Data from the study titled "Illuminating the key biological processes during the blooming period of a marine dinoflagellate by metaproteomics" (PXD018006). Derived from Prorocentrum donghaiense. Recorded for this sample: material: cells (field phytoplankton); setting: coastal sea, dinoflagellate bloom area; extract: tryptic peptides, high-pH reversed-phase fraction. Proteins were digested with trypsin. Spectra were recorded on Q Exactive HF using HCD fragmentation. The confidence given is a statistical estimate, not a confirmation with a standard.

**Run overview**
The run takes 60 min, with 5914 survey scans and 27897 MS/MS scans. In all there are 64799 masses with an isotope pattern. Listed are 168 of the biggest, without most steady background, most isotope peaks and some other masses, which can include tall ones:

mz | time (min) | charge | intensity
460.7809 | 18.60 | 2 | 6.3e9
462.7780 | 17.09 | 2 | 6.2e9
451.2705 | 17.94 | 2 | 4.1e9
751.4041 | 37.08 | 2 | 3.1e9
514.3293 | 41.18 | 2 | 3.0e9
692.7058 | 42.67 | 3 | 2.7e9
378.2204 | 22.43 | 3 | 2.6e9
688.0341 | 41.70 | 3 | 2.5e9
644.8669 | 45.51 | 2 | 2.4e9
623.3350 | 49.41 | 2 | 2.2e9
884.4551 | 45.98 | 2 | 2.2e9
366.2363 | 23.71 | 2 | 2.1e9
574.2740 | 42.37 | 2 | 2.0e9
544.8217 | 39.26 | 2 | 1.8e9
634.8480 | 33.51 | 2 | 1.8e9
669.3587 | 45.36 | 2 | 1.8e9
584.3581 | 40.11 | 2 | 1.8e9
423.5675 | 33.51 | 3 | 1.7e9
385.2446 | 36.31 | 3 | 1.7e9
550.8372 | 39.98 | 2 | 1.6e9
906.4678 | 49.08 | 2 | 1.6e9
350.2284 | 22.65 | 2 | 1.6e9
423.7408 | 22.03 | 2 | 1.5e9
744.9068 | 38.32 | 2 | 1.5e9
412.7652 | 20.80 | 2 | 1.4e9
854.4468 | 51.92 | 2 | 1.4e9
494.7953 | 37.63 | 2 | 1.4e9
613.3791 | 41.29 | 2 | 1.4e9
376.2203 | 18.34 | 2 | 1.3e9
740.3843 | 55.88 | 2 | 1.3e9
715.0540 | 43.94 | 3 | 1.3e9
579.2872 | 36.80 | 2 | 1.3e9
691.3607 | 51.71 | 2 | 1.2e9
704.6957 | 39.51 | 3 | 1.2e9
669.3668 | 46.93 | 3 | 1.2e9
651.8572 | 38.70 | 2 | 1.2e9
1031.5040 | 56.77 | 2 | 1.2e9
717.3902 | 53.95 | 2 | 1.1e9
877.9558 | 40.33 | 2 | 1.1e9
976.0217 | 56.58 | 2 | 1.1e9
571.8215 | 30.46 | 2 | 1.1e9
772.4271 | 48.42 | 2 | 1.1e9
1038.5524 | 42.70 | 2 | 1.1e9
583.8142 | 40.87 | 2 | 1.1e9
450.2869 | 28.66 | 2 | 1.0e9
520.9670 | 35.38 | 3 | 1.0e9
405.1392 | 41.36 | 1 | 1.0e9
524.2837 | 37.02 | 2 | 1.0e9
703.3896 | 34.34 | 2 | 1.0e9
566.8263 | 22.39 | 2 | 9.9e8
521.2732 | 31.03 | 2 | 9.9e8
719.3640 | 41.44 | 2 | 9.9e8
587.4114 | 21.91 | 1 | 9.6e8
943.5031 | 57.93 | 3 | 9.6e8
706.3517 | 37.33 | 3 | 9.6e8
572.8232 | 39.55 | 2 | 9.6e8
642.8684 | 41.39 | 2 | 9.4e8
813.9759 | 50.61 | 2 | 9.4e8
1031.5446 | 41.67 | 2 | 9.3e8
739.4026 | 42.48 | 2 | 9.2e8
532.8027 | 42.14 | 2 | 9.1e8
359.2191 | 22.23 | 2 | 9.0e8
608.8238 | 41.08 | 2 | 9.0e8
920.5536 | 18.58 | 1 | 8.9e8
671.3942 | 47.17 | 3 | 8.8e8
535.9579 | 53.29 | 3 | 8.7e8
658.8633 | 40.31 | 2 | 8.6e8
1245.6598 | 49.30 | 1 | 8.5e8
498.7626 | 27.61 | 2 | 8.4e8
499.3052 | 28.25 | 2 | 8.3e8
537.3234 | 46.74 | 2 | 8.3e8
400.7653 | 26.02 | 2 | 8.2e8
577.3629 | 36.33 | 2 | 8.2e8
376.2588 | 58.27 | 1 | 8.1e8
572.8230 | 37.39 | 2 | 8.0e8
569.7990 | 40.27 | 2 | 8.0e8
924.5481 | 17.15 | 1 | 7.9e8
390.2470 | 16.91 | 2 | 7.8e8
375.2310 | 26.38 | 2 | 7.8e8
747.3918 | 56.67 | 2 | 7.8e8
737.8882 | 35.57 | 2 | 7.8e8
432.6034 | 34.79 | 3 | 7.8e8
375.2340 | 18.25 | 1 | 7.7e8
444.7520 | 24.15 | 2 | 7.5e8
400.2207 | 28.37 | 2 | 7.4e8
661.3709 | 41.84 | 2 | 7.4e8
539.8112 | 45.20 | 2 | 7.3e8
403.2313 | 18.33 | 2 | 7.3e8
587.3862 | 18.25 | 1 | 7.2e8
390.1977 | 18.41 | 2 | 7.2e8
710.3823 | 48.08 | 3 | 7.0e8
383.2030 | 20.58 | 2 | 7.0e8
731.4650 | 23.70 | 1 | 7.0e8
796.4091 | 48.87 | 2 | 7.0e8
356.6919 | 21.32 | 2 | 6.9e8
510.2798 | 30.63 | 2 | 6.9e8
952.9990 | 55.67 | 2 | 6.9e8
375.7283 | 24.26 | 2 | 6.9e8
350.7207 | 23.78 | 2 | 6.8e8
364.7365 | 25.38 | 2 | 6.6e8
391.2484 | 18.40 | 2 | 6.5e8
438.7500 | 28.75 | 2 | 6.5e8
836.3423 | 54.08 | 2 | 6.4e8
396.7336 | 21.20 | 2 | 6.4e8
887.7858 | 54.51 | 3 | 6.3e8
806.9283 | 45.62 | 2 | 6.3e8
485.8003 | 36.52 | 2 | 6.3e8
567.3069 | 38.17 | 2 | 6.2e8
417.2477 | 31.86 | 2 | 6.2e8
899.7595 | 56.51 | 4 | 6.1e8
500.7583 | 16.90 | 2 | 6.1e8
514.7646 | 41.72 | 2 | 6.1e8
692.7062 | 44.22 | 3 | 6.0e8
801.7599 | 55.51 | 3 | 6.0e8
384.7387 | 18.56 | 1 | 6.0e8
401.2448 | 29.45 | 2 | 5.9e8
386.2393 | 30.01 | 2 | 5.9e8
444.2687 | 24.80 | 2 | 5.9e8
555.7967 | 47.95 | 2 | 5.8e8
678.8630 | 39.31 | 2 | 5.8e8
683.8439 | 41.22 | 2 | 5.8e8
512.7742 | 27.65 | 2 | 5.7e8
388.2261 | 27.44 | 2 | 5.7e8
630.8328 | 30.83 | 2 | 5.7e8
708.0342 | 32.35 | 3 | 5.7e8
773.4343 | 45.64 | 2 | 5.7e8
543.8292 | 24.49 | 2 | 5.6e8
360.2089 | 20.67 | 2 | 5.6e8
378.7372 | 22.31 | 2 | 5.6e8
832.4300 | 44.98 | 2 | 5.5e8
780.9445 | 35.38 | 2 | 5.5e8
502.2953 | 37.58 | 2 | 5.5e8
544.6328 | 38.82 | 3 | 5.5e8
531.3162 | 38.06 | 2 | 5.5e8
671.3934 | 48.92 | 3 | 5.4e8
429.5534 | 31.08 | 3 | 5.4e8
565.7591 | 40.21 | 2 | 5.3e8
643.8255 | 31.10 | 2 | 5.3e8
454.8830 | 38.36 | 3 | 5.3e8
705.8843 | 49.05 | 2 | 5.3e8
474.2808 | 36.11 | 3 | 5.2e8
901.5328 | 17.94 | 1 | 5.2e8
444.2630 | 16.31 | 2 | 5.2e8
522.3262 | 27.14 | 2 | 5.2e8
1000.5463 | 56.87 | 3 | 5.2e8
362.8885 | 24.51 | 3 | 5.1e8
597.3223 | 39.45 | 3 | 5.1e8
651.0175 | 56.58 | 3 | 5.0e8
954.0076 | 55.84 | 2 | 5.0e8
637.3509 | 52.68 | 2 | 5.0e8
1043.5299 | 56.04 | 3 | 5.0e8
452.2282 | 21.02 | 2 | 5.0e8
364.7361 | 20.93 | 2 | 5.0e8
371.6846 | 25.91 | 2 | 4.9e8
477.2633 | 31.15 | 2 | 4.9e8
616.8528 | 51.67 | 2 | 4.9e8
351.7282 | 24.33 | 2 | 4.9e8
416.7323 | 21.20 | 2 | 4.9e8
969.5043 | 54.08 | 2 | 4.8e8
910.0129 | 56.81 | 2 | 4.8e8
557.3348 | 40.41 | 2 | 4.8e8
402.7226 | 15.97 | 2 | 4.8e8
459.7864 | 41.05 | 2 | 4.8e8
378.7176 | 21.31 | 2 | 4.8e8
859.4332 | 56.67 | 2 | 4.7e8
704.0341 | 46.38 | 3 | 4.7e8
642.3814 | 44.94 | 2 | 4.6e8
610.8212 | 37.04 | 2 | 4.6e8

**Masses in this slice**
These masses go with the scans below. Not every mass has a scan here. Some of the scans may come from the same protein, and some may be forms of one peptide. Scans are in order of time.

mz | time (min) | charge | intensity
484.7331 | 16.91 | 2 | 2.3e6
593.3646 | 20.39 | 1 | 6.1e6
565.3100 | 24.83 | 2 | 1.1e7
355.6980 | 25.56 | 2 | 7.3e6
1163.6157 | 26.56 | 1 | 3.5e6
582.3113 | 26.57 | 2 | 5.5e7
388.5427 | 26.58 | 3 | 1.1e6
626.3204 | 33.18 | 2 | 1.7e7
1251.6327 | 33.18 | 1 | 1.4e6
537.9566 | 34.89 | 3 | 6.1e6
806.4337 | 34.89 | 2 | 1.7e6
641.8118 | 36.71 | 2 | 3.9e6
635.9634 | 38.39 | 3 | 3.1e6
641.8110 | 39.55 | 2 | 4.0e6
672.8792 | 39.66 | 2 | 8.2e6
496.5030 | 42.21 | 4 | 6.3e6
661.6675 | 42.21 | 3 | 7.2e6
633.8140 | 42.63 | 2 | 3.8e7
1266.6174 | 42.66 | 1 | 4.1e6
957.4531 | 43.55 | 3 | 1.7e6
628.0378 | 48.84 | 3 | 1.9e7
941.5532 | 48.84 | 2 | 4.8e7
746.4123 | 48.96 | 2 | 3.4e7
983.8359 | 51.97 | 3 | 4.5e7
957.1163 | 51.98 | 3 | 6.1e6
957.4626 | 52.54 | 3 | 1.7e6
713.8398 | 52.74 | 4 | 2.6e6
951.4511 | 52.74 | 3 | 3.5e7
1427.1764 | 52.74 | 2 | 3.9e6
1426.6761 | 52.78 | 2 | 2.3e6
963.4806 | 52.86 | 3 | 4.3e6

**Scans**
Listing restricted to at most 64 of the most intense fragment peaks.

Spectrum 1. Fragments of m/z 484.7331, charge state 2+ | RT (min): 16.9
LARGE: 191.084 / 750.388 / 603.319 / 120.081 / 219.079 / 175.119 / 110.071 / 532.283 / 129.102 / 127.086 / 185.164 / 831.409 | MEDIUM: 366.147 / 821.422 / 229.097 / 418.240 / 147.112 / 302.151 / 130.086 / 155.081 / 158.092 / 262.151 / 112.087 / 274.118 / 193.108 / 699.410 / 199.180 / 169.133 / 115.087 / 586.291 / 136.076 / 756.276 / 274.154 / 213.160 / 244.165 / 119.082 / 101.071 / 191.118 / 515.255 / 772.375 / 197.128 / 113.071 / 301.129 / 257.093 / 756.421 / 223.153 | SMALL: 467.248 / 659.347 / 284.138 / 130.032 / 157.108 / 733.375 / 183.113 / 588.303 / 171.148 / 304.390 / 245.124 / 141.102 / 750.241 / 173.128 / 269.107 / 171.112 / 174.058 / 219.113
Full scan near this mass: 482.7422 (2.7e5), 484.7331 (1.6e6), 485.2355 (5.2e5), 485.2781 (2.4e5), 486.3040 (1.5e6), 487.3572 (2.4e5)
What each peak is: y1+ +R (175.119) | y2+ +S (262.151) | y4+ +GV (418.240) | y5+ +N (532.283) | y6+ +A (603.319) | y7+ +F (750.388) | y8+ +A (821.422) | b2+ +M(ox)A (219.079) | b3+ +F (366.147) | y1-H2O+ (157.108) | y1-NH3+ (158.092) | y2-NH3+ (245.124) | y5-NH3+ (515.255) | y6-NH3+ (586.291) | b2-CH4SO+ (155.081) | b3-CH4SO+ (302.151) | a2+ (191.084) | internal-AF-CO (191.118) | internal-AF (219.113) | imm R-NH3 (112.087) | imm F (120.081)
Top candidate: M(ox)AFANGVSR, high, 99%

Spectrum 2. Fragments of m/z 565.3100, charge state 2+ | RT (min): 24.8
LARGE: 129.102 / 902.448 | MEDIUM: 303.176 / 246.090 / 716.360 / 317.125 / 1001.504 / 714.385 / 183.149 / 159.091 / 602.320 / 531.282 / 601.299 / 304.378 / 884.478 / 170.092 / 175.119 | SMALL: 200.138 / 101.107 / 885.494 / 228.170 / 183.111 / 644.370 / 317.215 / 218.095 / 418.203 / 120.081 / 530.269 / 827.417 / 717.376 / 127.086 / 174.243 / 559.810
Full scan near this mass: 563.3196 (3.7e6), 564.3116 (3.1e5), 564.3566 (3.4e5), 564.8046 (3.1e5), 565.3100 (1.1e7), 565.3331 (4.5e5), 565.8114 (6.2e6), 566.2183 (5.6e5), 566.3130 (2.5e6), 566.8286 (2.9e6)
What each peak is: y1+ +R (175.119) | y3+ +AG (303.176) | y4+ +D (418.203) | y5+ +L (531.282) | y6+ +A (602.320) | y7+ +N (716.360) | y8+ +W (902.448) | y9+ +V (1001.504) | b2+ +KV (228.170) | a1+ (101.107) | imm W (159.091)
Top candidate: KVWNALDAGR, high, 99%

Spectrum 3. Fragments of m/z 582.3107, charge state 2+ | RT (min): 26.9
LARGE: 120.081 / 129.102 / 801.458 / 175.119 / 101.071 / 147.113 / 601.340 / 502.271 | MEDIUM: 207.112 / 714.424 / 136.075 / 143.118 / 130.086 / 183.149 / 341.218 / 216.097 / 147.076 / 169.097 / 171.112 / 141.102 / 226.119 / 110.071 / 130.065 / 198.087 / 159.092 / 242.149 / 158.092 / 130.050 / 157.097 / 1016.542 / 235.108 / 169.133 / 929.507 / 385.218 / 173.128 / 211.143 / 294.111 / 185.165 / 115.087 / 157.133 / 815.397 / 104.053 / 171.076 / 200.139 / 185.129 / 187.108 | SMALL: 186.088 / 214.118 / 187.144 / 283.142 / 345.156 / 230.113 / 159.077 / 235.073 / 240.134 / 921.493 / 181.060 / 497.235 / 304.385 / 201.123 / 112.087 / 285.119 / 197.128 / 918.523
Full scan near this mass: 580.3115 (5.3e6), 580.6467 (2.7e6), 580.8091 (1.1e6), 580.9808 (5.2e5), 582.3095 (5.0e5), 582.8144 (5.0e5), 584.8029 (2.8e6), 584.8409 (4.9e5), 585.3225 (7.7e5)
What each peak is: y1+ +R (175.119) | y4+ +NNV (502.271) | y5+ +V (601.340) | y6+ +L (714.424) | y7+ +S (801.458) | y8+ +Q (929.507) | y9+ +S (1016.542) | b2+ +FS (235.108) | y1-NH3+ (158.092) | b3-H2O+ (345.156) | a2+ (207.112) | imm Q (101.071) | imm R-NH3 (112.087) | imm F (120.081)
Top candidate: FSQSLVNNVR, high, 99%

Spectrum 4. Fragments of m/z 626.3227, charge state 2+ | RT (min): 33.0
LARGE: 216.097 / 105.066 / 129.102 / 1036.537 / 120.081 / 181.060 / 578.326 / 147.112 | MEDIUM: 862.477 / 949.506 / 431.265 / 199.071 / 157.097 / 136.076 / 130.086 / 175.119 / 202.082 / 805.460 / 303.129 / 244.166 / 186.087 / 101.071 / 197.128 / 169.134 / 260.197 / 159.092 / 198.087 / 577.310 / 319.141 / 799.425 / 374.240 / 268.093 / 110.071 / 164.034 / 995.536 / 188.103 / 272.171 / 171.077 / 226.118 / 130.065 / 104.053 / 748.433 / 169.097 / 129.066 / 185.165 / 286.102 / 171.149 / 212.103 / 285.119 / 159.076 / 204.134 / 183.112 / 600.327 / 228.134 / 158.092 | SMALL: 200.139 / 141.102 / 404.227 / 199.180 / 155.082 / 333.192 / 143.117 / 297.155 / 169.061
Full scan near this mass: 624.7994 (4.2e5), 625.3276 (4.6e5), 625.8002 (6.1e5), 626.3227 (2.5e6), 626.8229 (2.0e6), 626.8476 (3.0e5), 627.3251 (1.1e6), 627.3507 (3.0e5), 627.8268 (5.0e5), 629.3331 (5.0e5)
What each peak is: y1+ +K (147.112) | y2+ +I (260.197) | y3+ +N (374.240) | y4+ +G (431.265) | y5+ +F (578.326) | y7+ +GI (748.433) | y8+ +G (805.460) | y9+ +G (862.477) | y10+ +S (949.506) | y11+ +S (1036.537) | b2+ +SQ (216.097) | b3+ +S (303.129) | y1-H2O+ (129.102) | y1-NH3+ (130.086) | b2-H2O+ (198.087) | b2-NH3+ (199.071) | b3-H2O+ (285.119) | b3-NH3+ (286.102) | a2+ (188.103) | internal-NI-CO (200.139) | internal-SGG (202.082) | internal-NI (228.134) | internal-FGN (319.141) | imm Q (101.071) | imm F (120.081)
Top candidate: SQSSGGGIFGNIK, fairly high, 90%

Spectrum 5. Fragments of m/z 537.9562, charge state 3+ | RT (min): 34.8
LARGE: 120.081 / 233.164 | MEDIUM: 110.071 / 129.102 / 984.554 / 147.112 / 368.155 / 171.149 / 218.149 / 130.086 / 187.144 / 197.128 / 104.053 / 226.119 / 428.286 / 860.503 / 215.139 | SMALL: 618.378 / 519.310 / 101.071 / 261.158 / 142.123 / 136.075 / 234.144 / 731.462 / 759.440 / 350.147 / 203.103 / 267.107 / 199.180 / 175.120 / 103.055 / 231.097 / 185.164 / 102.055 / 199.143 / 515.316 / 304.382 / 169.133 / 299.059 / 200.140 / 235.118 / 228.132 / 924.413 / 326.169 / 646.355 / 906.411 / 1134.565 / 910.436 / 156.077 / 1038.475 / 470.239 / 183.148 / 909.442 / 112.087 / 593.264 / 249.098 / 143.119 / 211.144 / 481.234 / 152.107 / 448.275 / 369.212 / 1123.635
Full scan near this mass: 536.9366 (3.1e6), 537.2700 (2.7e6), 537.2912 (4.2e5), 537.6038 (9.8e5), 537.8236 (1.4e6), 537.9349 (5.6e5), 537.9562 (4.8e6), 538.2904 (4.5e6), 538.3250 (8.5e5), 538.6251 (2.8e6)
What each peak is: y1+ +K (147.112) | y2+ +A (218.149) | y4+ +PL (428.286) | y5+ +S (515.316) | y6+ +M (646.355) | y7+ +I (759.440) | y9+ +PQ (984.554) | b2+ +FI (261.158) | y1-H2O+ (129.102) | y1-NH3+ (130.086) | y2-H2O+ (200.140) | a2+ (233.164) | internal-PL-CO (183.148) | internal-IT-CO (187.144) | internal-IT-H2O (197.128) | internal-TE-CO (203.103) | internal-PL (211.144) | internal-IT (215.139) | internal-PQ (226.119) | internal-TE (231.097) | internal-HP (235.118) | internal-EH-H2O (249.098) | internal-EH (267.107) | internal-TEH-H2O (350.147) | internal-TEH (368.155) | internal-SPLA (369.212) | internal-PQIM (470.239) | imm Q (101.071) | imm E (102.055) | imm M (104.053) | imm H (110.071) | imm F (120.081)
Top candidate: FITEHPQIMSPLAK, high, 99%

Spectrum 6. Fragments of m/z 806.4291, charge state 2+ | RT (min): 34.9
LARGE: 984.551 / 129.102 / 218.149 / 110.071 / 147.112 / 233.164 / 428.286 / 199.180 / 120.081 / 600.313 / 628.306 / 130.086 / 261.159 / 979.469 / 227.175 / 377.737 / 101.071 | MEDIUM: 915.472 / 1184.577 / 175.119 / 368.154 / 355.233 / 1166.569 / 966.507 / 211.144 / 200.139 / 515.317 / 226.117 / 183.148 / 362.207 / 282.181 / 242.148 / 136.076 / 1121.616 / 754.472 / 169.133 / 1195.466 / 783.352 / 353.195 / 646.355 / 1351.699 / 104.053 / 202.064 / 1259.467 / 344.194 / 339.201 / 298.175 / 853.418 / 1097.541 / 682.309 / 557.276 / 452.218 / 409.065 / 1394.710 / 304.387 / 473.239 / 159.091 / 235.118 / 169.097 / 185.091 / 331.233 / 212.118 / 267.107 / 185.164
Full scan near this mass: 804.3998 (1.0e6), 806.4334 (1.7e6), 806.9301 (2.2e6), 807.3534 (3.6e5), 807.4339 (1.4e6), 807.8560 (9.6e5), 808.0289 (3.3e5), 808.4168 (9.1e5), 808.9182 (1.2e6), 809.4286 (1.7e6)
The same neutral mass as scan 5, in a different charge state and at about the same time. Recurring here: that scan's b2+, y1+, y2+, y4+, y5+, y6+ and y9+.
What each peak is: y1+ +K (147.112) | y2+ +A (218.149) | y3+ +L (331.233) | y4+ +P (428.286) | y5+ +S (515.317) | y6+ +M (646.355) | y9+ +PQI (984.551) | y10+ +H (1121.616) | y12+ +TE (1351.699) | b2+ +FI (261.159) | b3+ +T (362.207) | b5+ +EH (628.306) | b7+ +PQ (853.418) | b8+ +I (966.507) | b9+ +M (1097.541) | b10+ +S (1184.577) | b12+ +PL (1394.710) | y1-H2O+ (129.102) | y1-NH3+ (130.086) | y2-H2O+ (200.139) | b3-H2O+ (344.194) | b4-H2O+ (473.239) | b10-H2O+ (1166.569) | a2+ (233.164) | a5+ (600.313) | internal-PL-CO (183.148) | internal-SP (185.091) | internal-PL (211.144) | internal-PQ (226.117) | internal-HP (235.118) | internal-QI (242.148) | internal-EH (267.107) | internal-PLA (282.181) | internal-SPL (298.175) | internal-PQI (339.201) | internal-TEH (368.154) | internal-PQIMS (557.276) | imm Q (101.071) | imm M (104.053) | imm H (110.071) | imm F (120.081)
Top candidate: FITEHPQIMSPLAK, high, 99%

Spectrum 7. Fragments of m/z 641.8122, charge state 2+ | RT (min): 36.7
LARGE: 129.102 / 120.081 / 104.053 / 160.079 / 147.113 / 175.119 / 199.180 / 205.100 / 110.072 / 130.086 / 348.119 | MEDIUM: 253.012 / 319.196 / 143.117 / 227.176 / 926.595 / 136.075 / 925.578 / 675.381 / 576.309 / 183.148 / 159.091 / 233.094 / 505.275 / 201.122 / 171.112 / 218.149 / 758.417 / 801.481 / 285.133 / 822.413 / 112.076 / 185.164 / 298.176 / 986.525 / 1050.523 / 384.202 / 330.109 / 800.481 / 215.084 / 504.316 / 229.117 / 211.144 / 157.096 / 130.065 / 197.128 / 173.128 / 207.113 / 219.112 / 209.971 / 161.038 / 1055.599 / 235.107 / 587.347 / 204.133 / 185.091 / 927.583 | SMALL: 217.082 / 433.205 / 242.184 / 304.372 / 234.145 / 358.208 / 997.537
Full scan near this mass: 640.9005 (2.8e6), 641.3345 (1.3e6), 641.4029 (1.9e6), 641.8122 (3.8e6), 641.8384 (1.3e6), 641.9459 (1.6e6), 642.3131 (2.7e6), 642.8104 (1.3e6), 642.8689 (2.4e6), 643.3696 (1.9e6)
What each peak is: y1+ +K (147.113) | y2+ +A (218.149) | y3+ +T (319.196) | y4+ +W (505.275) | y5+ +A (576.309) | y6+ +V (675.381) | y7+ +M(ox) (822.413) | y9+ +DL (1050.523) | b2+ +MT (233.094) | b3+ +D (348.119) | y1-H2O+ (129.102) | y1-NH3+ (130.086) | y2-NH3+ (201.122) | y7-CH4SO+ (758.417) | y9-CH4SO+ (986.525) | b2-H2O+ (215.084) | b3-H2O+ (330.109) | a2+ (205.100) | imm M (104.053) | imm W (159.091)
Top candidate: MTDLM(ox)VAWTAK, high, 99%

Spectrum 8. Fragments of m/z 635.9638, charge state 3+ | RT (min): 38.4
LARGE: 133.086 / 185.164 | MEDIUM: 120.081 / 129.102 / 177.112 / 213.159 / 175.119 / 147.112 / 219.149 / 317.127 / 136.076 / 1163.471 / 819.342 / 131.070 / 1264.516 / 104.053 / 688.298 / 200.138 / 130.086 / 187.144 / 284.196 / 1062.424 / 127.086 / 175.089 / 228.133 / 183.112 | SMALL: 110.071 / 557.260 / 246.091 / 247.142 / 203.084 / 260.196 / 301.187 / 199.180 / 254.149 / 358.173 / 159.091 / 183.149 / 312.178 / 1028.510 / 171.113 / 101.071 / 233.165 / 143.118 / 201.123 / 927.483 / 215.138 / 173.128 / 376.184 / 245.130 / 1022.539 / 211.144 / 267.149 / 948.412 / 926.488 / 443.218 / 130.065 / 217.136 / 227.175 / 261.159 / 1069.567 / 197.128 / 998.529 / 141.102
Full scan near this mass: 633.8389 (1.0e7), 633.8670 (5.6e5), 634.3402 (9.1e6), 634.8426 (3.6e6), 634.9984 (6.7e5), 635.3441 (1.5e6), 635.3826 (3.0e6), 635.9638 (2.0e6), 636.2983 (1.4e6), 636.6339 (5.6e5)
What each peak is: y1+ +R (175.119) | y2+ +H (312.178) | y3+ +M (443.218) | y4+ +N (557.260) | y5+ +M (688.298) | y6+ +M (819.342) | y8+ +NE (1062.424) | y9+ +T (1163.471) | y10+ +T (1264.516) | b2+ +LV (213.159) | b3+ +A (284.196) | a2+ (185.164) | internal-AMN (317.127) | imm M (104.053) | imm H (110.071)
Top candidate: LVAMNLTTNEMMNMHR, high, 99%

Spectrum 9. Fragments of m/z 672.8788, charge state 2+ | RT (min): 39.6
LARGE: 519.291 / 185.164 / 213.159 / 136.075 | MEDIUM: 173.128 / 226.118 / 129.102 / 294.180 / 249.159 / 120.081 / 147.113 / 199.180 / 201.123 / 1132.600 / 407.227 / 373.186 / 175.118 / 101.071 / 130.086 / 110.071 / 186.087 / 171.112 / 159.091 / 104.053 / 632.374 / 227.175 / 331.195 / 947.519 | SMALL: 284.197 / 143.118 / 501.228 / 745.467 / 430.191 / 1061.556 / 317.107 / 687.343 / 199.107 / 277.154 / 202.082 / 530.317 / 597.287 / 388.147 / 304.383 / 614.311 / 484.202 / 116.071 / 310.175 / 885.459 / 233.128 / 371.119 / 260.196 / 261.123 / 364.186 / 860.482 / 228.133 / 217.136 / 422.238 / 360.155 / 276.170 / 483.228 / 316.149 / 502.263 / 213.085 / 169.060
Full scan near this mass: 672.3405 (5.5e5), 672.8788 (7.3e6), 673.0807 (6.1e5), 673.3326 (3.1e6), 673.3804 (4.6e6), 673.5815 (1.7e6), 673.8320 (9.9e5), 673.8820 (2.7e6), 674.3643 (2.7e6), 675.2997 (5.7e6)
What each peak is: y1+ +K (147.113) | y2+ +F (294.180) | y3+ +Q (422.238) | y4+ +P (519.291) | y5+ +I (632.374) | y6+ +L (745.467) | y7+ +D (860.482) | y8+ +S (947.519) | y9+ +N (1061.556) | y10+ +A (1132.600) | b2+ +IV (213.159) | b3+ +A (284.197) | y1-H2O+ (129.102) | y1-NH3+ (130.086) | y2-H2O+ (276.170) | y2-NH3+ (277.154) | y4-NH3+ (502.263) | a2+ (185.164) | internal-VA-CO (143.118) | internal-VA (171.112) | internal-AN (186.087) | internal-LI-CO (199.180) | internal-NS (202.082) | internal-PQ (226.118) | internal-LI (227.175) | internal-SDL (316.149) | internal-NSD (317.107) | internal-PQF (373.186) | internal-ANSD (388.147) | internal-NSDL (430.191) | imm Q (101.071) | imm F (120.081)
Top candidate: IVANSDLIPQFK, high, 99%

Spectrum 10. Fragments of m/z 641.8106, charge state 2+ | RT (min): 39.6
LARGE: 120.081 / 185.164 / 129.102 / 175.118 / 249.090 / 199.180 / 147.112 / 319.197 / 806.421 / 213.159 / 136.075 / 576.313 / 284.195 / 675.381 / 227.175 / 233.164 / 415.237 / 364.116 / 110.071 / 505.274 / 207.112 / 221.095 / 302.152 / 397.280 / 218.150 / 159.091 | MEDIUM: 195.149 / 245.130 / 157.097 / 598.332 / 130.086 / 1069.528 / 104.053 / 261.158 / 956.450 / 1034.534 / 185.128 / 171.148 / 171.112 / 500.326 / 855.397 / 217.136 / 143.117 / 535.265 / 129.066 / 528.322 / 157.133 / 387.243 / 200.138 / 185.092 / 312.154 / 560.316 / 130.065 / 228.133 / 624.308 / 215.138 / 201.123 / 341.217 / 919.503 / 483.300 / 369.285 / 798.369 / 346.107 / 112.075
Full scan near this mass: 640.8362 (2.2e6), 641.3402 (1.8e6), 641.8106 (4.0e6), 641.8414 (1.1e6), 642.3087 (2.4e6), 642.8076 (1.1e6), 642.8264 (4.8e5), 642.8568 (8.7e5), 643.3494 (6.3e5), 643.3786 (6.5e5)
The same precursor as scan 7, but 3 min later. A modification may sit on another residue here, which would move the fragments between the two sites. Shared peaks include that scan's y1+, y2+, y3+, y4+, y5+ and y6+.
What each peak is: y1+ +K (147.112) | y2+ +A (218.150) | y3+ +T (319.197) | y4+ +W (505.274) | y5+ +A (576.313) | y6+ +V (675.381) | y7+ +M (806.421) | y8+ +L (919.503) | y9+ +D (1034.534) | b2+ +M(ox)T (249.090) | b3+ +D (364.116) | y1-H2O+ (129.102) | y1-NH3+ (130.086) | y2-H2O+ (200.138) | y2-NH3+ (201.123) | b2-CH4SO+ (185.092) | b3-H2O+ (346.107) | a2+ (221.095) | internal-MVA (302.152) | internal-LMVA (415.237) | imm M (104.053) | imm W (159.091)
Top candidate: M(ox)TDLMVAWTAK, high, 99%

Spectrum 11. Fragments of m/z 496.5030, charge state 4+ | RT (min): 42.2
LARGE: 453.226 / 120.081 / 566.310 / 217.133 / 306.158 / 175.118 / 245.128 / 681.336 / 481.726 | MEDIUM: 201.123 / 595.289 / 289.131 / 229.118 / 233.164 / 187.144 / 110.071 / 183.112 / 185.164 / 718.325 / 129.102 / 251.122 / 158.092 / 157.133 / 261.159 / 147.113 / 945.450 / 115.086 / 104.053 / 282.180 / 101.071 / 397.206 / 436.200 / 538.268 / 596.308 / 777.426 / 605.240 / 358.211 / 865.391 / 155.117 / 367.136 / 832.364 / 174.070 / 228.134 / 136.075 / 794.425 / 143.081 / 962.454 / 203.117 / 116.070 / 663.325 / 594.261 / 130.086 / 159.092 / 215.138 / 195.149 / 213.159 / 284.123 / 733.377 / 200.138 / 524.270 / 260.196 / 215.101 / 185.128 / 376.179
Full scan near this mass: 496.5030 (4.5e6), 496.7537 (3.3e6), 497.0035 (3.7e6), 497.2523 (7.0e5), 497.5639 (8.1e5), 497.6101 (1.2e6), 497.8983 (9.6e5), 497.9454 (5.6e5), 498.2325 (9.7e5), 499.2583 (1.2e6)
What each peak is: y1+ +R (175.118) | y2+ +M (306.158) | y3+ +F (453.226) | y4+ +L (566.310) | y5+ +D (681.336) | y6+ +L (794.425) | b2+ +PF (245.128) | b3+ +I (358.211) | b6+ +THH (733.377) | b8+ +ND (962.454) | b8++ (481.726) | b9++ +L (538.268) | b10++ +N (595.289) | y1-NH3+ (158.092) | y2-NH3+ (289.131) | y3-NH3+ (436.200) | y5-H2O+ (663.325) | a2+ (217.133) | internal-IT-CO (187.144) | internal-LN-CO (200.138) | internal-DL-CO (201.123) | internal-IT (215.138) | internal-LN (228.134) | internal-DL (229.118) | internal-FI-CO (233.164) | internal-FI (261.159) | internal-HND (367.136) | imm M (104.053) | imm H (110.071) | imm F (120.081)
Top candidate: PFITHHNDLNLDLFMR, high, 99%

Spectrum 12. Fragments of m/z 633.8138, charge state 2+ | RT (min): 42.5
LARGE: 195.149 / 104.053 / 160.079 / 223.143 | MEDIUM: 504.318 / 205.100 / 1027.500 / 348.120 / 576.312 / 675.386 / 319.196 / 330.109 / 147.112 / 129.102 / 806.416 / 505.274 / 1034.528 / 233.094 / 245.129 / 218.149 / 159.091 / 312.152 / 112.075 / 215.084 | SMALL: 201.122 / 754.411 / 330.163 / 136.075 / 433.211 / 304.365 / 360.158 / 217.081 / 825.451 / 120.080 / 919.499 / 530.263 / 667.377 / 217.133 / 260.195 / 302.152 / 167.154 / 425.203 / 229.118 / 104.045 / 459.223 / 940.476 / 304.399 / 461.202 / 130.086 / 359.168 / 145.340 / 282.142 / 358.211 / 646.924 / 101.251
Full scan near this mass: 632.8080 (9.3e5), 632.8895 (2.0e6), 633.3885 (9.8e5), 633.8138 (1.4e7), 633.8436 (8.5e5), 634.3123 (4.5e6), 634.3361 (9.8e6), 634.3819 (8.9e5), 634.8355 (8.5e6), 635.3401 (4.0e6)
Relative to scan 10, the neutral mass is about 15.99 Da lighter. Shared peaks include scan 10's y2+, y3+, y4+, y5+, y6+, y7+, y8+ and y9+. Shifted by that mass: scan 10's b2+ to 233.094, b3+ to 348.120.
What each peak is: y1+ +K (147.112) | y2+ +A (218.149) | y3+ +T (319.196) | y4+ +W (505.274) | y5+ +A (576.312) | y6+ +V (675.386) | y7+ +M (806.416) | y8+ +L (919.499) | y9+ +D (1034.528) | b2+ +MT (233.094) | b3+ +D (348.120) | b4+ +L (461.202) | y1-H2O+ (129.102) | y1-NH3+ (130.086) | y2-NH3+ (201.122) | b2-H2O+ (215.084) | b3-H2O+ (330.109) | a2+ (205.100) | a4+ (433.211) | internal-MVA (302.152) | internal-TDL-H2O (312.152) | internal-TDL (330.163) | internal-AWT (359.168) | internal-DLM (360.158) | internal-DLMV (459.223) | imm M (104.053) | imm W (159.091)
Top candidate: MTDLMVAWTAK, high, 99%

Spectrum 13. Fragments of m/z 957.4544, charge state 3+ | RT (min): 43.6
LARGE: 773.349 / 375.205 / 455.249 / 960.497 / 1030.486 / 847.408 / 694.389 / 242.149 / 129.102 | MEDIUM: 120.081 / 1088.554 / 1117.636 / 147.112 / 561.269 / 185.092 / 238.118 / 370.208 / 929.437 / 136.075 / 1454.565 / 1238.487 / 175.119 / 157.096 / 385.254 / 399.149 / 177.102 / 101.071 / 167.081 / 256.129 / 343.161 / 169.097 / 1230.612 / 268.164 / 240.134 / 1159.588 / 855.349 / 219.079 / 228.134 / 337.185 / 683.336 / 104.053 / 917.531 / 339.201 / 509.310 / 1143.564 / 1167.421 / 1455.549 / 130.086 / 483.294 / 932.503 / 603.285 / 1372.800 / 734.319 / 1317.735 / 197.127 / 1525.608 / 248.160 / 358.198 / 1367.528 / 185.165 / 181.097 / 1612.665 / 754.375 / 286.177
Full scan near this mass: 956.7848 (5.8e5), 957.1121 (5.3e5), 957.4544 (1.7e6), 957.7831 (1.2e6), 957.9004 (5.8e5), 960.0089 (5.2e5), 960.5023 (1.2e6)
What each peak is: y1+ +K (147.112) | y3+ +PM (375.205) | y5+ +GE (561.269) | y7+ +PD (773.349) | y9+ +GV (929.437) | y10+ +T (1030.486) | y11+ +I (1143.564) | y12+ +S (1230.612) | b5+ (603.285) | b7+ +ML (847.408) | b8+ +I (960.497) | b9+ +Q (1088.554) | b10+ +A (1159.588) | y1-H2O+ (129.102) | y1-NH3+ (130.086) | a8+ (932.503) | internal-PDGE (399.149) | imm Q (101.071) | imm M (104.053) | imm Y (136.075)
Top candidate: RPAYDMLIQAM(ox)GGSMSITGVPDGEPMK selected as M+2, low, 60%; RPAYDMLIQAMGGSM(ox)SITGVPDGEPMK selected as M+2, low, 40%

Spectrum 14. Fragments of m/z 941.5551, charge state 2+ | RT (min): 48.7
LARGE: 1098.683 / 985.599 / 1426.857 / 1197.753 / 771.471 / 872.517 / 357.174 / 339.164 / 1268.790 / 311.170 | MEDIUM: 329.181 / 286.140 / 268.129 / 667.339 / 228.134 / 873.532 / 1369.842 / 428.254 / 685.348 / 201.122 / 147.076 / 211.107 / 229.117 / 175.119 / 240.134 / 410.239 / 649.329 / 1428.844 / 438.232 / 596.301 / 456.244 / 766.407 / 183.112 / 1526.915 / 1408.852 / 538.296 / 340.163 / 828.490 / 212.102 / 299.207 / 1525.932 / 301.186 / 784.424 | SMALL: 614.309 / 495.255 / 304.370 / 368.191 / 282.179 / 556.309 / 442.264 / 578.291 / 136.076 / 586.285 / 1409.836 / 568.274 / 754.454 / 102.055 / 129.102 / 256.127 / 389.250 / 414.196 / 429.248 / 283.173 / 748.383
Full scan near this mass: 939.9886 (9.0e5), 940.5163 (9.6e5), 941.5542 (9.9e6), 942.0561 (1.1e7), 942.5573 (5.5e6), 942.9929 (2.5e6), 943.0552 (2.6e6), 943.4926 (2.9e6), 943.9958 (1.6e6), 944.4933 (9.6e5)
What each peak is: y1+ +R (175.119) | y3+ +IT (389.250) | y7+ (771.471) | y8+ +T (872.517) | y9+ +I (985.599) | y10+ +I (1098.683) | y11+ +V (1197.753) | y12+ +A (1268.790) | y13+ +T (1369.842) | y14+ +G (1426.857) | y15+ +V (1525.932) | b2+ +EV (229.117) | b3+ +G (286.140) | b4+ +A (357.174) | b5+ +V (456.244) | b7+ +GT (614.309) | b8+ +A (685.348) | b9+ +V (784.424) | y14-H2O+ (1408.852) | y14-NH3+ (1409.836) | b2-H2O+ (211.107) | b3-H2O+ (268.129) | b4-H2O+ (339.164) | b5-H2O+ (438.232) | b6-H2O+ (495.255) | b7-H2O+ (596.301) | b8-H2O+ (667.339) | b9-H2O+ (766.407) | a1+ (102.055) | a2+ (201.122) | a4+ (329.181) | internal-VGA (228.134) | internal-PIA (282.179)
Top candidate: EVGAVGTAVIITPIATITR, high, 99%

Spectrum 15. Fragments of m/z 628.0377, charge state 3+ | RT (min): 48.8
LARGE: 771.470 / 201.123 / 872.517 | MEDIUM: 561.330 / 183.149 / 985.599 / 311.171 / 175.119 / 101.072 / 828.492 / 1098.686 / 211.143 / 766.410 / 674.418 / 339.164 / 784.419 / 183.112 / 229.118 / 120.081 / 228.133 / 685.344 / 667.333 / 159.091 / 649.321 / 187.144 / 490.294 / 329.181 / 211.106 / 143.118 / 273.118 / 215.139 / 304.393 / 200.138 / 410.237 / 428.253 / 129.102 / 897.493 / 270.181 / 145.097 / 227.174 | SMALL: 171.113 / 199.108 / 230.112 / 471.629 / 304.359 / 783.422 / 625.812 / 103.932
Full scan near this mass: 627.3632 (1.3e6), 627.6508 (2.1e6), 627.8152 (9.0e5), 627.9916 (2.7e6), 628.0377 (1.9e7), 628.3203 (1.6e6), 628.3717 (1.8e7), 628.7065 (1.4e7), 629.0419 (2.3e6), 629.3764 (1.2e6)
The same neutral mass as scan 14, at another charge and at about the same time. The peaks in common include scan 14's b2+, b8+, b9+, y1+, y7+, y8+, y9+ and y10+.
What each peak is: y1+ +R (175.119) | y4+ +TIT (490.294) | y5+ +A (561.330) | y6+ +I (674.418) | y7+ +P (771.470) | y8+ +T (872.517) | y9+ +I (985.599) | y10+ +I (1098.686) | b2+ +EV (229.118) | b8+ (685.344) | b9+ +V (784.419) | b10+ +I (897.493) | y8-NH3++ (428.253) | b2-H2O+ (211.106) | b4-H2O+ (339.164) | b8-H2O+ (667.333) | b9-H2O+ (766.410) | a2+ (201.123) | internal-AV-CO (143.118) | internal-AV (171.113) | internal-PI-CO (183.149) | internal-IT-CO (187.144) | internal-TP (199.108) | internal-PI (211.143) | internal-IT (215.139) | internal-II (227.174) | internal-VGA (228.133) | internal-GTA (230.112) | internal-AVGT (329.181)
Top candidate: EVGAVGTAVIITPIATITR, high, 99%

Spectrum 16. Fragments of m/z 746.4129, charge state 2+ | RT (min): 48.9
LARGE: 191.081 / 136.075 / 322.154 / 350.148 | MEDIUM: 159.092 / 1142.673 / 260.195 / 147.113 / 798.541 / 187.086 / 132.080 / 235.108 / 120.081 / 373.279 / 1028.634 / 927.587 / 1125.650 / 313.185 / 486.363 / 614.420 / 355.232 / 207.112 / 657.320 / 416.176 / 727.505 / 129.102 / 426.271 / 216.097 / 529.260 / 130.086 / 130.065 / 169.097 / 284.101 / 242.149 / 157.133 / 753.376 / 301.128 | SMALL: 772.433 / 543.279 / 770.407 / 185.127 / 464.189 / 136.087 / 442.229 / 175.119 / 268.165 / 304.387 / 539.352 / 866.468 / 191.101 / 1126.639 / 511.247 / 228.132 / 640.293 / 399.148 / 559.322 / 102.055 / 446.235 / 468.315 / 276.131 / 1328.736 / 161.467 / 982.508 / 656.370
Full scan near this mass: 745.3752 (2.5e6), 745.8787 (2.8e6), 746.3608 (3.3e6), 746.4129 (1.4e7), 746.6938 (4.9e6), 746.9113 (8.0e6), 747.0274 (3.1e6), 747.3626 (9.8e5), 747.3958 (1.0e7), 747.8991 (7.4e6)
What each peak is: y1+ +K (147.113) | y2+ +I (260.195) | y3+ +I (373.279) | y4+ +I (486.363) | y5+ +Q (614.420) | y6+ +I (727.505) | y7+ +A (798.541) | y9+ +SE(me) (1028.634) | y10+ +N (1142.673) | b2+ +YW (350.148) | b3+ +N (464.189) | y1-H2O+ (129.102) | y1-NH3+ (130.086) | y10-NH3+ (1125.650) | y11-NH3++ (656.370) | a2+ (322.154) | internal-AI-CO (157.133) | internal-AI (185.127) | internal-IQ (242.149) | internal-WN (301.128) | internal-AIQ (313.185) | internal-IQI (355.232) | internal-NSE(me)A (416.176) | internal-AIQI (426.271) | internal-IQII (468.315) | imm Y (136.075) | imm W (159.092)
Top candidate: YWNSE(me)AIQIIIK, low, 45%; other, low, 55%

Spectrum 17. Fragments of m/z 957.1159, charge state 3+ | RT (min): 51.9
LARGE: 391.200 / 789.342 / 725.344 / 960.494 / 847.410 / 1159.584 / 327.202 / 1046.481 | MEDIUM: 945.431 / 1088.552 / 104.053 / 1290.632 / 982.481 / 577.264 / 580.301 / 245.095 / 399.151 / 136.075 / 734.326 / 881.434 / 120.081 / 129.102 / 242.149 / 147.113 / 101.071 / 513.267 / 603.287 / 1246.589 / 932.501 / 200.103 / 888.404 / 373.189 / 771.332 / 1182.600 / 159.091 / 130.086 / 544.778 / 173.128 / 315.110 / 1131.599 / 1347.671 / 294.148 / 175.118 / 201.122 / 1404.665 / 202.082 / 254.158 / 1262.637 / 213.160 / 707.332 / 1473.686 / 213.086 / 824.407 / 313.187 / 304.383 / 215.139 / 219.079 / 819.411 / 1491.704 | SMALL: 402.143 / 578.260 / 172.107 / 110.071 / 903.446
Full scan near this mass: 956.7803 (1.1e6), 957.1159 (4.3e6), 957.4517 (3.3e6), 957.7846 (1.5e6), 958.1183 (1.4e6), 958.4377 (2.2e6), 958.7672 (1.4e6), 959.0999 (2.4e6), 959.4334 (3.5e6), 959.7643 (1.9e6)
What each peak is: y1+ +K (147.113) | y2+ +M(ox) (294.148) | y3+ +P (391.200) | y5+ +GE (577.264) | y7+ +PD (789.342) | y8+ +V (888.404) | y9+ +G (945.431) | y10+ +T (1046.481) | y12+ +SI (1246.589) | b2+ +RP (254.158) | b5+ +AYD (603.287) | b6+ +M (734.326) | b7+ +L (847.410) | b8+ +I (960.494) | b9+ +Q (1088.552) | b9++ (544.778) | b10+ +A (1159.584) | b10++ (580.301) | b11+ +M (1290.632) | b13+ +GG (1404.665) | b14+ +S (1491.704) | y1-H2O+ (129.102) | y1-NH3+ (130.086) | y3-CH4SO+ (327.202) | y3-H2O+ (373.189) | y5-CH4SO+ (513.267) | y7-CH4SO+ (725.344) | y7-H2O+ (771.332) | y8-CH4SO+ (824.407) | y9-CH4SO+ (881.434) | y10-CH4SO+ (982.481) | y12-CH4SO+ (1182.600) | b14-H2O+ (1473.686) | a7+ (819.411) | a8+ (932.501) | a10+ (1131.599) | a11+ (1262.637) | internal-QA-CO (172.107) | internal-SI-CO (173.128) | internal-QA (200.103) | internal-SI (201.122) | internal-GGS (202.082) | internal-PD (213.086) | internal-IT (215.139) | internal-SM (219.079) | internal-IQ (242.149) | internal-PM(ox) (245.095) | internal-IQA (313.187) | internal-PDGE (399.151) | imm Q (101.071) | imm M (104.053) | imm Y (136.075)
Top candidate: RPAYDMLIQAMGGSMSITGVPDGEPM(ox)K selected as M+1, fairly high, 95%

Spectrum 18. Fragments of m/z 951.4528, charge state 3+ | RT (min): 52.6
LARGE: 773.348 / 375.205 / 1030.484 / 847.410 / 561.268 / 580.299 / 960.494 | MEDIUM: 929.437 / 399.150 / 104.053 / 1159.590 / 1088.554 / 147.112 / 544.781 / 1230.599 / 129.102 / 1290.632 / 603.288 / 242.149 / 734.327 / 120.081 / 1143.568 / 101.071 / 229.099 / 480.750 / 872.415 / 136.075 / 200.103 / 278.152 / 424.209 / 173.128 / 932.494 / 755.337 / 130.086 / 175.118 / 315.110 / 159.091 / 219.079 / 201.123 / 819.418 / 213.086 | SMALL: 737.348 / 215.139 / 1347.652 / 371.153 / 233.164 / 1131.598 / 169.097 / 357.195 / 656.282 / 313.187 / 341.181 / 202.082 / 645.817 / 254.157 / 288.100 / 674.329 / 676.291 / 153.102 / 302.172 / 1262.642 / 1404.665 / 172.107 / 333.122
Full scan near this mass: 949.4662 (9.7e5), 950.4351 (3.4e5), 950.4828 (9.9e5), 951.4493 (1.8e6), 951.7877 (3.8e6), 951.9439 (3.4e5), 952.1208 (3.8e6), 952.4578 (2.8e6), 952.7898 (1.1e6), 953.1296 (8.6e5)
What each peak is: y1+ +K (147.112) | y2+ +M (278.152) | y3+ +P (375.205) | y5+ +GE (561.268) | y6+ +D (676.291) | y7+ +P (773.348) | y8+ +V (872.415) | y9+ +G (929.437) | y10+ +T (1030.484) | y11+ +I (1143.568) | y12+ +S (1230.599) | b2+ +RP (254.157) | b5+ +AYD (603.288) | b6+ +M (734.327) | b7+ +L (847.410) | b7++ (424.209) | b8+ +I (960.494) | b8++ (480.750) | b9+ +Q (1088.554) | b9++ (544.781) | b10+ +A (1159.590) | b10++ (580.299) | b11+ +M (1290.632) | b11++ (645.817) | b12+ +G (1347.652) | b12++ (674.329) | b13+ +G (1404.665) | y1-H2O+ (129.102) | y1-NH3+ (130.086) | y3-H2O+ (357.195) | y7-H2O+ (755.337) | b14-H2O++ (737.348) | a7+ (819.418) | a8+ (932.494) | a10+ (1131.598) | a11+ (1262.642) | internal-PA (169.097) | internal-QA-CO (172.107) | internal-SI-CO (173.128) | internal-QA (200.103) | internal-SI (201.123) | internal-GGS (202.082) | internal-PD (213.086) | internal-IT (215.139) | internal-SM (219.079) | internal-PM (229.099) | internal-IQ (242.149) | internal-SIT (302.172) | internal-IQA (313.187) | internal-MGGS (333.122) | internal-PDGE (399.150) | imm Q (101.071) | imm M (104.053) | imm Y (136.075)
Top candidate: RPAYDMLIQAMGGSMSITGVPDGEPMK, high, 99%

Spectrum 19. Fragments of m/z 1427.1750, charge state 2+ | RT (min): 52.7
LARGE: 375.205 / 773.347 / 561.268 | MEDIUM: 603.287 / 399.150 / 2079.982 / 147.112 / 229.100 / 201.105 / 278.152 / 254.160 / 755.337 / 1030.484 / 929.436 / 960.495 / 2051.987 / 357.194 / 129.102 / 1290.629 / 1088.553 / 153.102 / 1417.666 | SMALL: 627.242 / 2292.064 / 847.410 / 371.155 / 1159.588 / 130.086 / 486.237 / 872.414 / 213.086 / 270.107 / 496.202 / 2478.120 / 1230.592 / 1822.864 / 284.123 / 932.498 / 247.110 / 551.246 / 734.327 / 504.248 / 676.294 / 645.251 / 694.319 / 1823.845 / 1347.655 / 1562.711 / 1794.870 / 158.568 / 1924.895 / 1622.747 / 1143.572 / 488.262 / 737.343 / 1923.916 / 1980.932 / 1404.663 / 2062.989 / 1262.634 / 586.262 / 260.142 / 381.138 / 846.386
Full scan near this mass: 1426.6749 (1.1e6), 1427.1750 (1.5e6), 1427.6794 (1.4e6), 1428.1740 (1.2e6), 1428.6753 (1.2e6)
What each peak is: y1+ +K (147.112) | y2+ +M (278.152) | y3+ +P (375.205) | y4+ +E (504.248) | y5+ +G (561.268) | y6+ +D (676.294) | y7+ +P (773.347) | y8+ +V (872.414) | y9+ +G (929.436) | y10+ +T (1030.484) | y11+ +I (1143.572) | y12+ +S (1230.592) | y16+ (1562.711) | b2+ +RP (254.160) | b4+ +AY (488.262) | b5+ +D (603.287) | b6+ +M (734.327) | b7+ +L (847.410) | b8+ +I (960.495) | b9+ +Q (1088.553) | b10+ +A (1159.588) | b11+ +M (1290.629) | b12+ +G (1347.655) | b13+ +G (1404.663) | b15+ +SM (1622.747) | b17+ +SI (1822.864) | b18+ +T (1923.916) | b19+ +G (1980.932) | b20+ +V (2079.982) | b22+ +PD (2292.064) | b24+ +GE (2478.120) | y1-H2O+ (129.102) | y1-NH3+ (130.086) | y2-H2O+ (260.142) | y3-H2O+ (357.194) | y4-H2O+ (486.237) | y7-H2O+ (755.337) | b5-NH3+ (586.262) | b13-NH3++ (694.319) | b14-H2O++ (737.343) | b16-H2O++ (846.386) | b20-NH3+ (2062.989) | a8+ (932.498) | a11+ (1262.634) | a17+ (1794.870) | precursor-H2O++ (1417.666) | internal-PM-CO (201.105) | internal-PD (213.086) | internal-PM (229.100) | internal-PDG (270.107) | internal-GEP (284.123) | internal-PDGE (399.150) | internal-PDGEP (496.202) | internal-PDGEPM (627.242)
Top candidate: RPAYDMLIQAMGGSMSITGVPDGEPMK selected as M+1, high, 99%

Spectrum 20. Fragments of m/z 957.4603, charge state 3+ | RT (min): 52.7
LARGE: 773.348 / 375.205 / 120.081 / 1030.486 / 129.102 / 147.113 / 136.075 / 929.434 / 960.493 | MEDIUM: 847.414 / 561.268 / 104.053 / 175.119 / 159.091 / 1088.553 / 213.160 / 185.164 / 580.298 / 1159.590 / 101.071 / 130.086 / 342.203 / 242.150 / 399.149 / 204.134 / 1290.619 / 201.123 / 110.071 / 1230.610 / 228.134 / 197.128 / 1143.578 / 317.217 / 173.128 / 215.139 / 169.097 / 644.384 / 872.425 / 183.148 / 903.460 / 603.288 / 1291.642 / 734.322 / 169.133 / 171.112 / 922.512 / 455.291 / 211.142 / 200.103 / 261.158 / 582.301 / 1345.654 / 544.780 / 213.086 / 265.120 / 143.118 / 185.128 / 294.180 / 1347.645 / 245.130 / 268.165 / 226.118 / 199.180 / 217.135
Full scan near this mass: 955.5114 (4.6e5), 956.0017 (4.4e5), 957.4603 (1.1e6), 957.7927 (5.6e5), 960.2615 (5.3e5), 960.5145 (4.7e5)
What each peak is: y1+ +K (147.113) | y3+ +PM (375.205) | y5+ +GE (561.268) | y7+ +PD (773.348) | y8+ +V (872.425) | y9+ +G (929.434) | y10+ +T (1030.486) | y11+ +I (1143.578) | y12+ +S (1230.610) | b5+ (603.288) | b6+ +M (734.322) | b7+ +L (847.414) | b8+ +I (960.493) | b9+ +Q (1088.553) | b9++ (544.780) | b10+ +A (1159.590) | b10++ (580.298) | b11+ +M (1290.619) | b12+ +G (1347.645) | y1-H2O+ (129.102) | y1-NH3+ (130.086) | internal-PA (169.097) | internal-VP-CO (169.133) | internal-SI-CO (173.128) | internal-VP (197.128) | internal-QA (200.103) | internal-SI (201.123) | internal-PD (213.086) | internal-IT (215.139) | internal-ML-CO (217.135) | internal-IQ (242.150) | internal-ML (245.130) | internal-PDGE (399.149) | imm Q (101.071) | imm M (104.053) | imm Y (136.075)
Top candidate: RPAYDMLIQAMGGSM(ox)SITGVPDGEPMK selected as M+2, fairly high, 85%; other, very low, 15%

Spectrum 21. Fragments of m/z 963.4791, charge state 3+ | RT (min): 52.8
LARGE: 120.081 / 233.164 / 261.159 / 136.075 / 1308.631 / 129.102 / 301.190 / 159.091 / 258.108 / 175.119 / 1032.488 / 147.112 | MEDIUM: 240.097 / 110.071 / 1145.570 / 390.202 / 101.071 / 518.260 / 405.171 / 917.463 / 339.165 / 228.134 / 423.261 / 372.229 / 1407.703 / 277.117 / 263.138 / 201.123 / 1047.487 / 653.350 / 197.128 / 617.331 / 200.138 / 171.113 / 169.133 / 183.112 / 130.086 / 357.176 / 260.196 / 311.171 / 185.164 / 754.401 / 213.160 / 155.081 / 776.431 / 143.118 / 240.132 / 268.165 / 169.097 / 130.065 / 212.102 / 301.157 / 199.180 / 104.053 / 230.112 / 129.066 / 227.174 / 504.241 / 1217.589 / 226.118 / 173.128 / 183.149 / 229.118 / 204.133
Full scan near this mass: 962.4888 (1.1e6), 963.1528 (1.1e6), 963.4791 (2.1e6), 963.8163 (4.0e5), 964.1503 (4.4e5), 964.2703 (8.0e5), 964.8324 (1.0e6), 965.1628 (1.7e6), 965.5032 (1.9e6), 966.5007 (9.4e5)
What each peak is: y1+ +K (147.112) | y2+ +L (260.196) | y3+ +Y (423.261) | y5+ +TE (653.350) | y6+ +T (754.401) | y7+ +Y (917.463) | y8+ +D (1032.488) | y9+ +L (1145.570) | y10+ +Y (1308.631) | y11+ +V (1407.703) | b2+ +YV (263.138) | y1-H2O+ (129.102) | y1-NH3+ (130.086) | internal-EQV-H2O (339.165) | internal-EQV (357.176) | internal-LFE (390.202) | internal-FEQV (504.241) | internal-LFEQ (518.260) | imm Q (101.071) | imm F (120.081) | imm Y (136.075)
Top candidate: YVESAVDAKLFEQVYLDYTTEYLK selected as M+1, fairly high, 85%; other, very low, 15%

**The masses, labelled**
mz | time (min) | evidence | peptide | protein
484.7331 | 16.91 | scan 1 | M(ox)AFANGVSR | a variant or close relative of phosphoglucomutase (alpha-D-glucose-1,6-bisphosphate-dependent) (A0ABN9PEB7)
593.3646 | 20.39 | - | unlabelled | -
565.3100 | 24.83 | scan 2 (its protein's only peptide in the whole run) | KVWNALDAGR | Uncharacterized protein (A0ABN9QY62) (rests on one peptide)
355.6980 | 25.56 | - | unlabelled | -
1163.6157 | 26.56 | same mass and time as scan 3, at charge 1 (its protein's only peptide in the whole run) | FSQSLVNNVR | VPS10 domain-containing protein (A0ABN9WW13) (rests on one peptide)
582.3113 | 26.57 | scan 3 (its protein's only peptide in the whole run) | FSQSLVNNVR | VPS10 domain-containing protein (A0ABN9WW13) (rests on one peptide)
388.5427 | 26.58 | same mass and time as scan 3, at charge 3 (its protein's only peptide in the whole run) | FSQSLVNNVR | VPS10 domain-containing protein (A0ABN9WW13) (rests on one peptide)
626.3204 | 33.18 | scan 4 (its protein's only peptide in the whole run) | SQSSGGGIFGNIK | Uncharacterized protein (A0ABN9RJE0) (rests on one peptide)
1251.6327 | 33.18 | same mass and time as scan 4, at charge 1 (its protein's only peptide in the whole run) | SQSSGGGIFGNIK | Uncharacterized protein (A0ABN9RJE0) (rests on one peptide)
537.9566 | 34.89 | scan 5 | FITEHPQIMSPLAK | Lysine--tRNA ligase (A0ABN9Y6C6)
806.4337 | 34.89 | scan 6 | FITEHPQIMSPLAK | Lysine--tRNA ligase (A0ABN9Y6C6)
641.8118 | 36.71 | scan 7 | MTDLM(ox)VAWTAK | phosphoglucomutase (alpha-D-glucose-1,6-bisphosphate-dependent) (A0ABN9PEB7)
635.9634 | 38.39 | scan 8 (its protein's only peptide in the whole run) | LVAMNLTTNEMMNMHR | Palmitoyltransferase (A0ABN9SIM0) (rests on one peptide)
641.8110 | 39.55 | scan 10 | M(ox)TDLMVAWTAK | phosphoglucomutase (alpha-D-glucose-1,6-bisphosphate-dependent) (A0ABN9PEB7)
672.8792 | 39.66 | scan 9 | IVANSDLIPQFK | phosphoglucomutase (alpha-D-glucose-1,6-bisphosphate-dependent) (A0ABN9PEB7)
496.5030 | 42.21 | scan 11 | PFITHHNDLNLDLFMR | Lysine--tRNA ligase (A0ABN9Y6C6)
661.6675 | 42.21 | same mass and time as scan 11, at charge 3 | PFITHHNDLNLDLFMR | Lysine--tRNA ligase (A0ABN9Y6C6)
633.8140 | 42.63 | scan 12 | MTDLMVAWTAK | phosphoglucomutase (alpha-D-glucose-1,6-bisphosphate-dependent) (A0ABN9PEB7)
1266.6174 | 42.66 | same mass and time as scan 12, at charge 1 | MTDLMVAWTAK | phosphoglucomutase (alpha-D-glucose-1,6-bisphosphate-dependent) (A0ABN9PEB7)
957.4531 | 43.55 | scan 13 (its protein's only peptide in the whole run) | RPAYDMLIQAM(ox)GGSMSITGVPDGEPMK selected as M+2 (site uncertain) | CoA transferase (A0ABN9WVT7) (rests on one peptide)
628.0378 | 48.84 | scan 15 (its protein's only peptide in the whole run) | EVGAVGTAVIITPIATITR | Branched-chain-amino-acid transaminase (A0ABN9QG74) (rests on one peptide)
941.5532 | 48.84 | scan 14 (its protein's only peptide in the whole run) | EVGAVGTAVIITPIATITR | Branched-chain-amino-acid transaminase (A0ABN9QG74) (rests on one peptide)
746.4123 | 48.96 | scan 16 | YWNSE(me)AIQIIIK (only a guess) | phosphoglucomutase (alpha-D-glucose-1,6-bisphosphate-dependent) (A0ABN9PEB7), if the peptide is right
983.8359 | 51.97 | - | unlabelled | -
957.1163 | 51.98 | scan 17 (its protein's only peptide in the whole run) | RPAYDMLIQAMGGSMSITGVPDGEPM(ox)K selected as M+1 | CoA transferase (A0ABN9WVT7) (rests on one peptide)
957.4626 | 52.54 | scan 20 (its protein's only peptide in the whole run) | RPAYDMLIQAMGGSM(ox)SITGVPDGEPMK selected as M+2 | CoA transferase (A0ABN9WVT7) (rests on one peptide)
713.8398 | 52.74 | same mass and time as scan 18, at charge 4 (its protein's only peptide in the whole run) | RPAYDMLIQAMGGSMSITGVPDGEPMK | CoA transferase (A0ABN9WVT7) (rests on one peptide)
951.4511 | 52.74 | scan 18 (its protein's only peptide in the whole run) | RPAYDMLIQAMGGSMSITGVPDGEPMK | CoA transferase (A0ABN9WVT7) (rests on one peptide)
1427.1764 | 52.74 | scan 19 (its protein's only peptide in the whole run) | RPAYDMLIQAMGGSMSITGVPDGEPMK selected as M+1 | CoA transferase (A0ABN9WVT7) (rests on one peptide)
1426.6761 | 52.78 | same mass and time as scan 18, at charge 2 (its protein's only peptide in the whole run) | RPAYDMLIQAMGGSMSITGVPDGEPMK | CoA transferase (A0ABN9WVT7) (rests on one peptide)
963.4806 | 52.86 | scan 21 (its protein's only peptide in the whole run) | YVESAVDAKLFEQVYLDYTTEYLK selected as M+1 | Derlin (A0ABN9SK54) (rests on one peptide)

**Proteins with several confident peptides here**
- Scans 1, 7, 9, 10 and 12: 3 peptides of phosphoglucomutase (alpha-D-glucose-1,6-bisphosphate-dependent) (PCOR1329_LOCUS395, A0ABN9PEB7, Prorocentrum cordatum) or of its close relatives. Scan 16 may belong here too.
- Scans 5, 6 and 11: 2 peptides of Lysine--tRNA ligase (PCOR1329_LOCUS82900, A0ABN9Y6C6, Prorocentrum cordatum). These scans cover residues 261-276 and 438-451 of its 611 residues.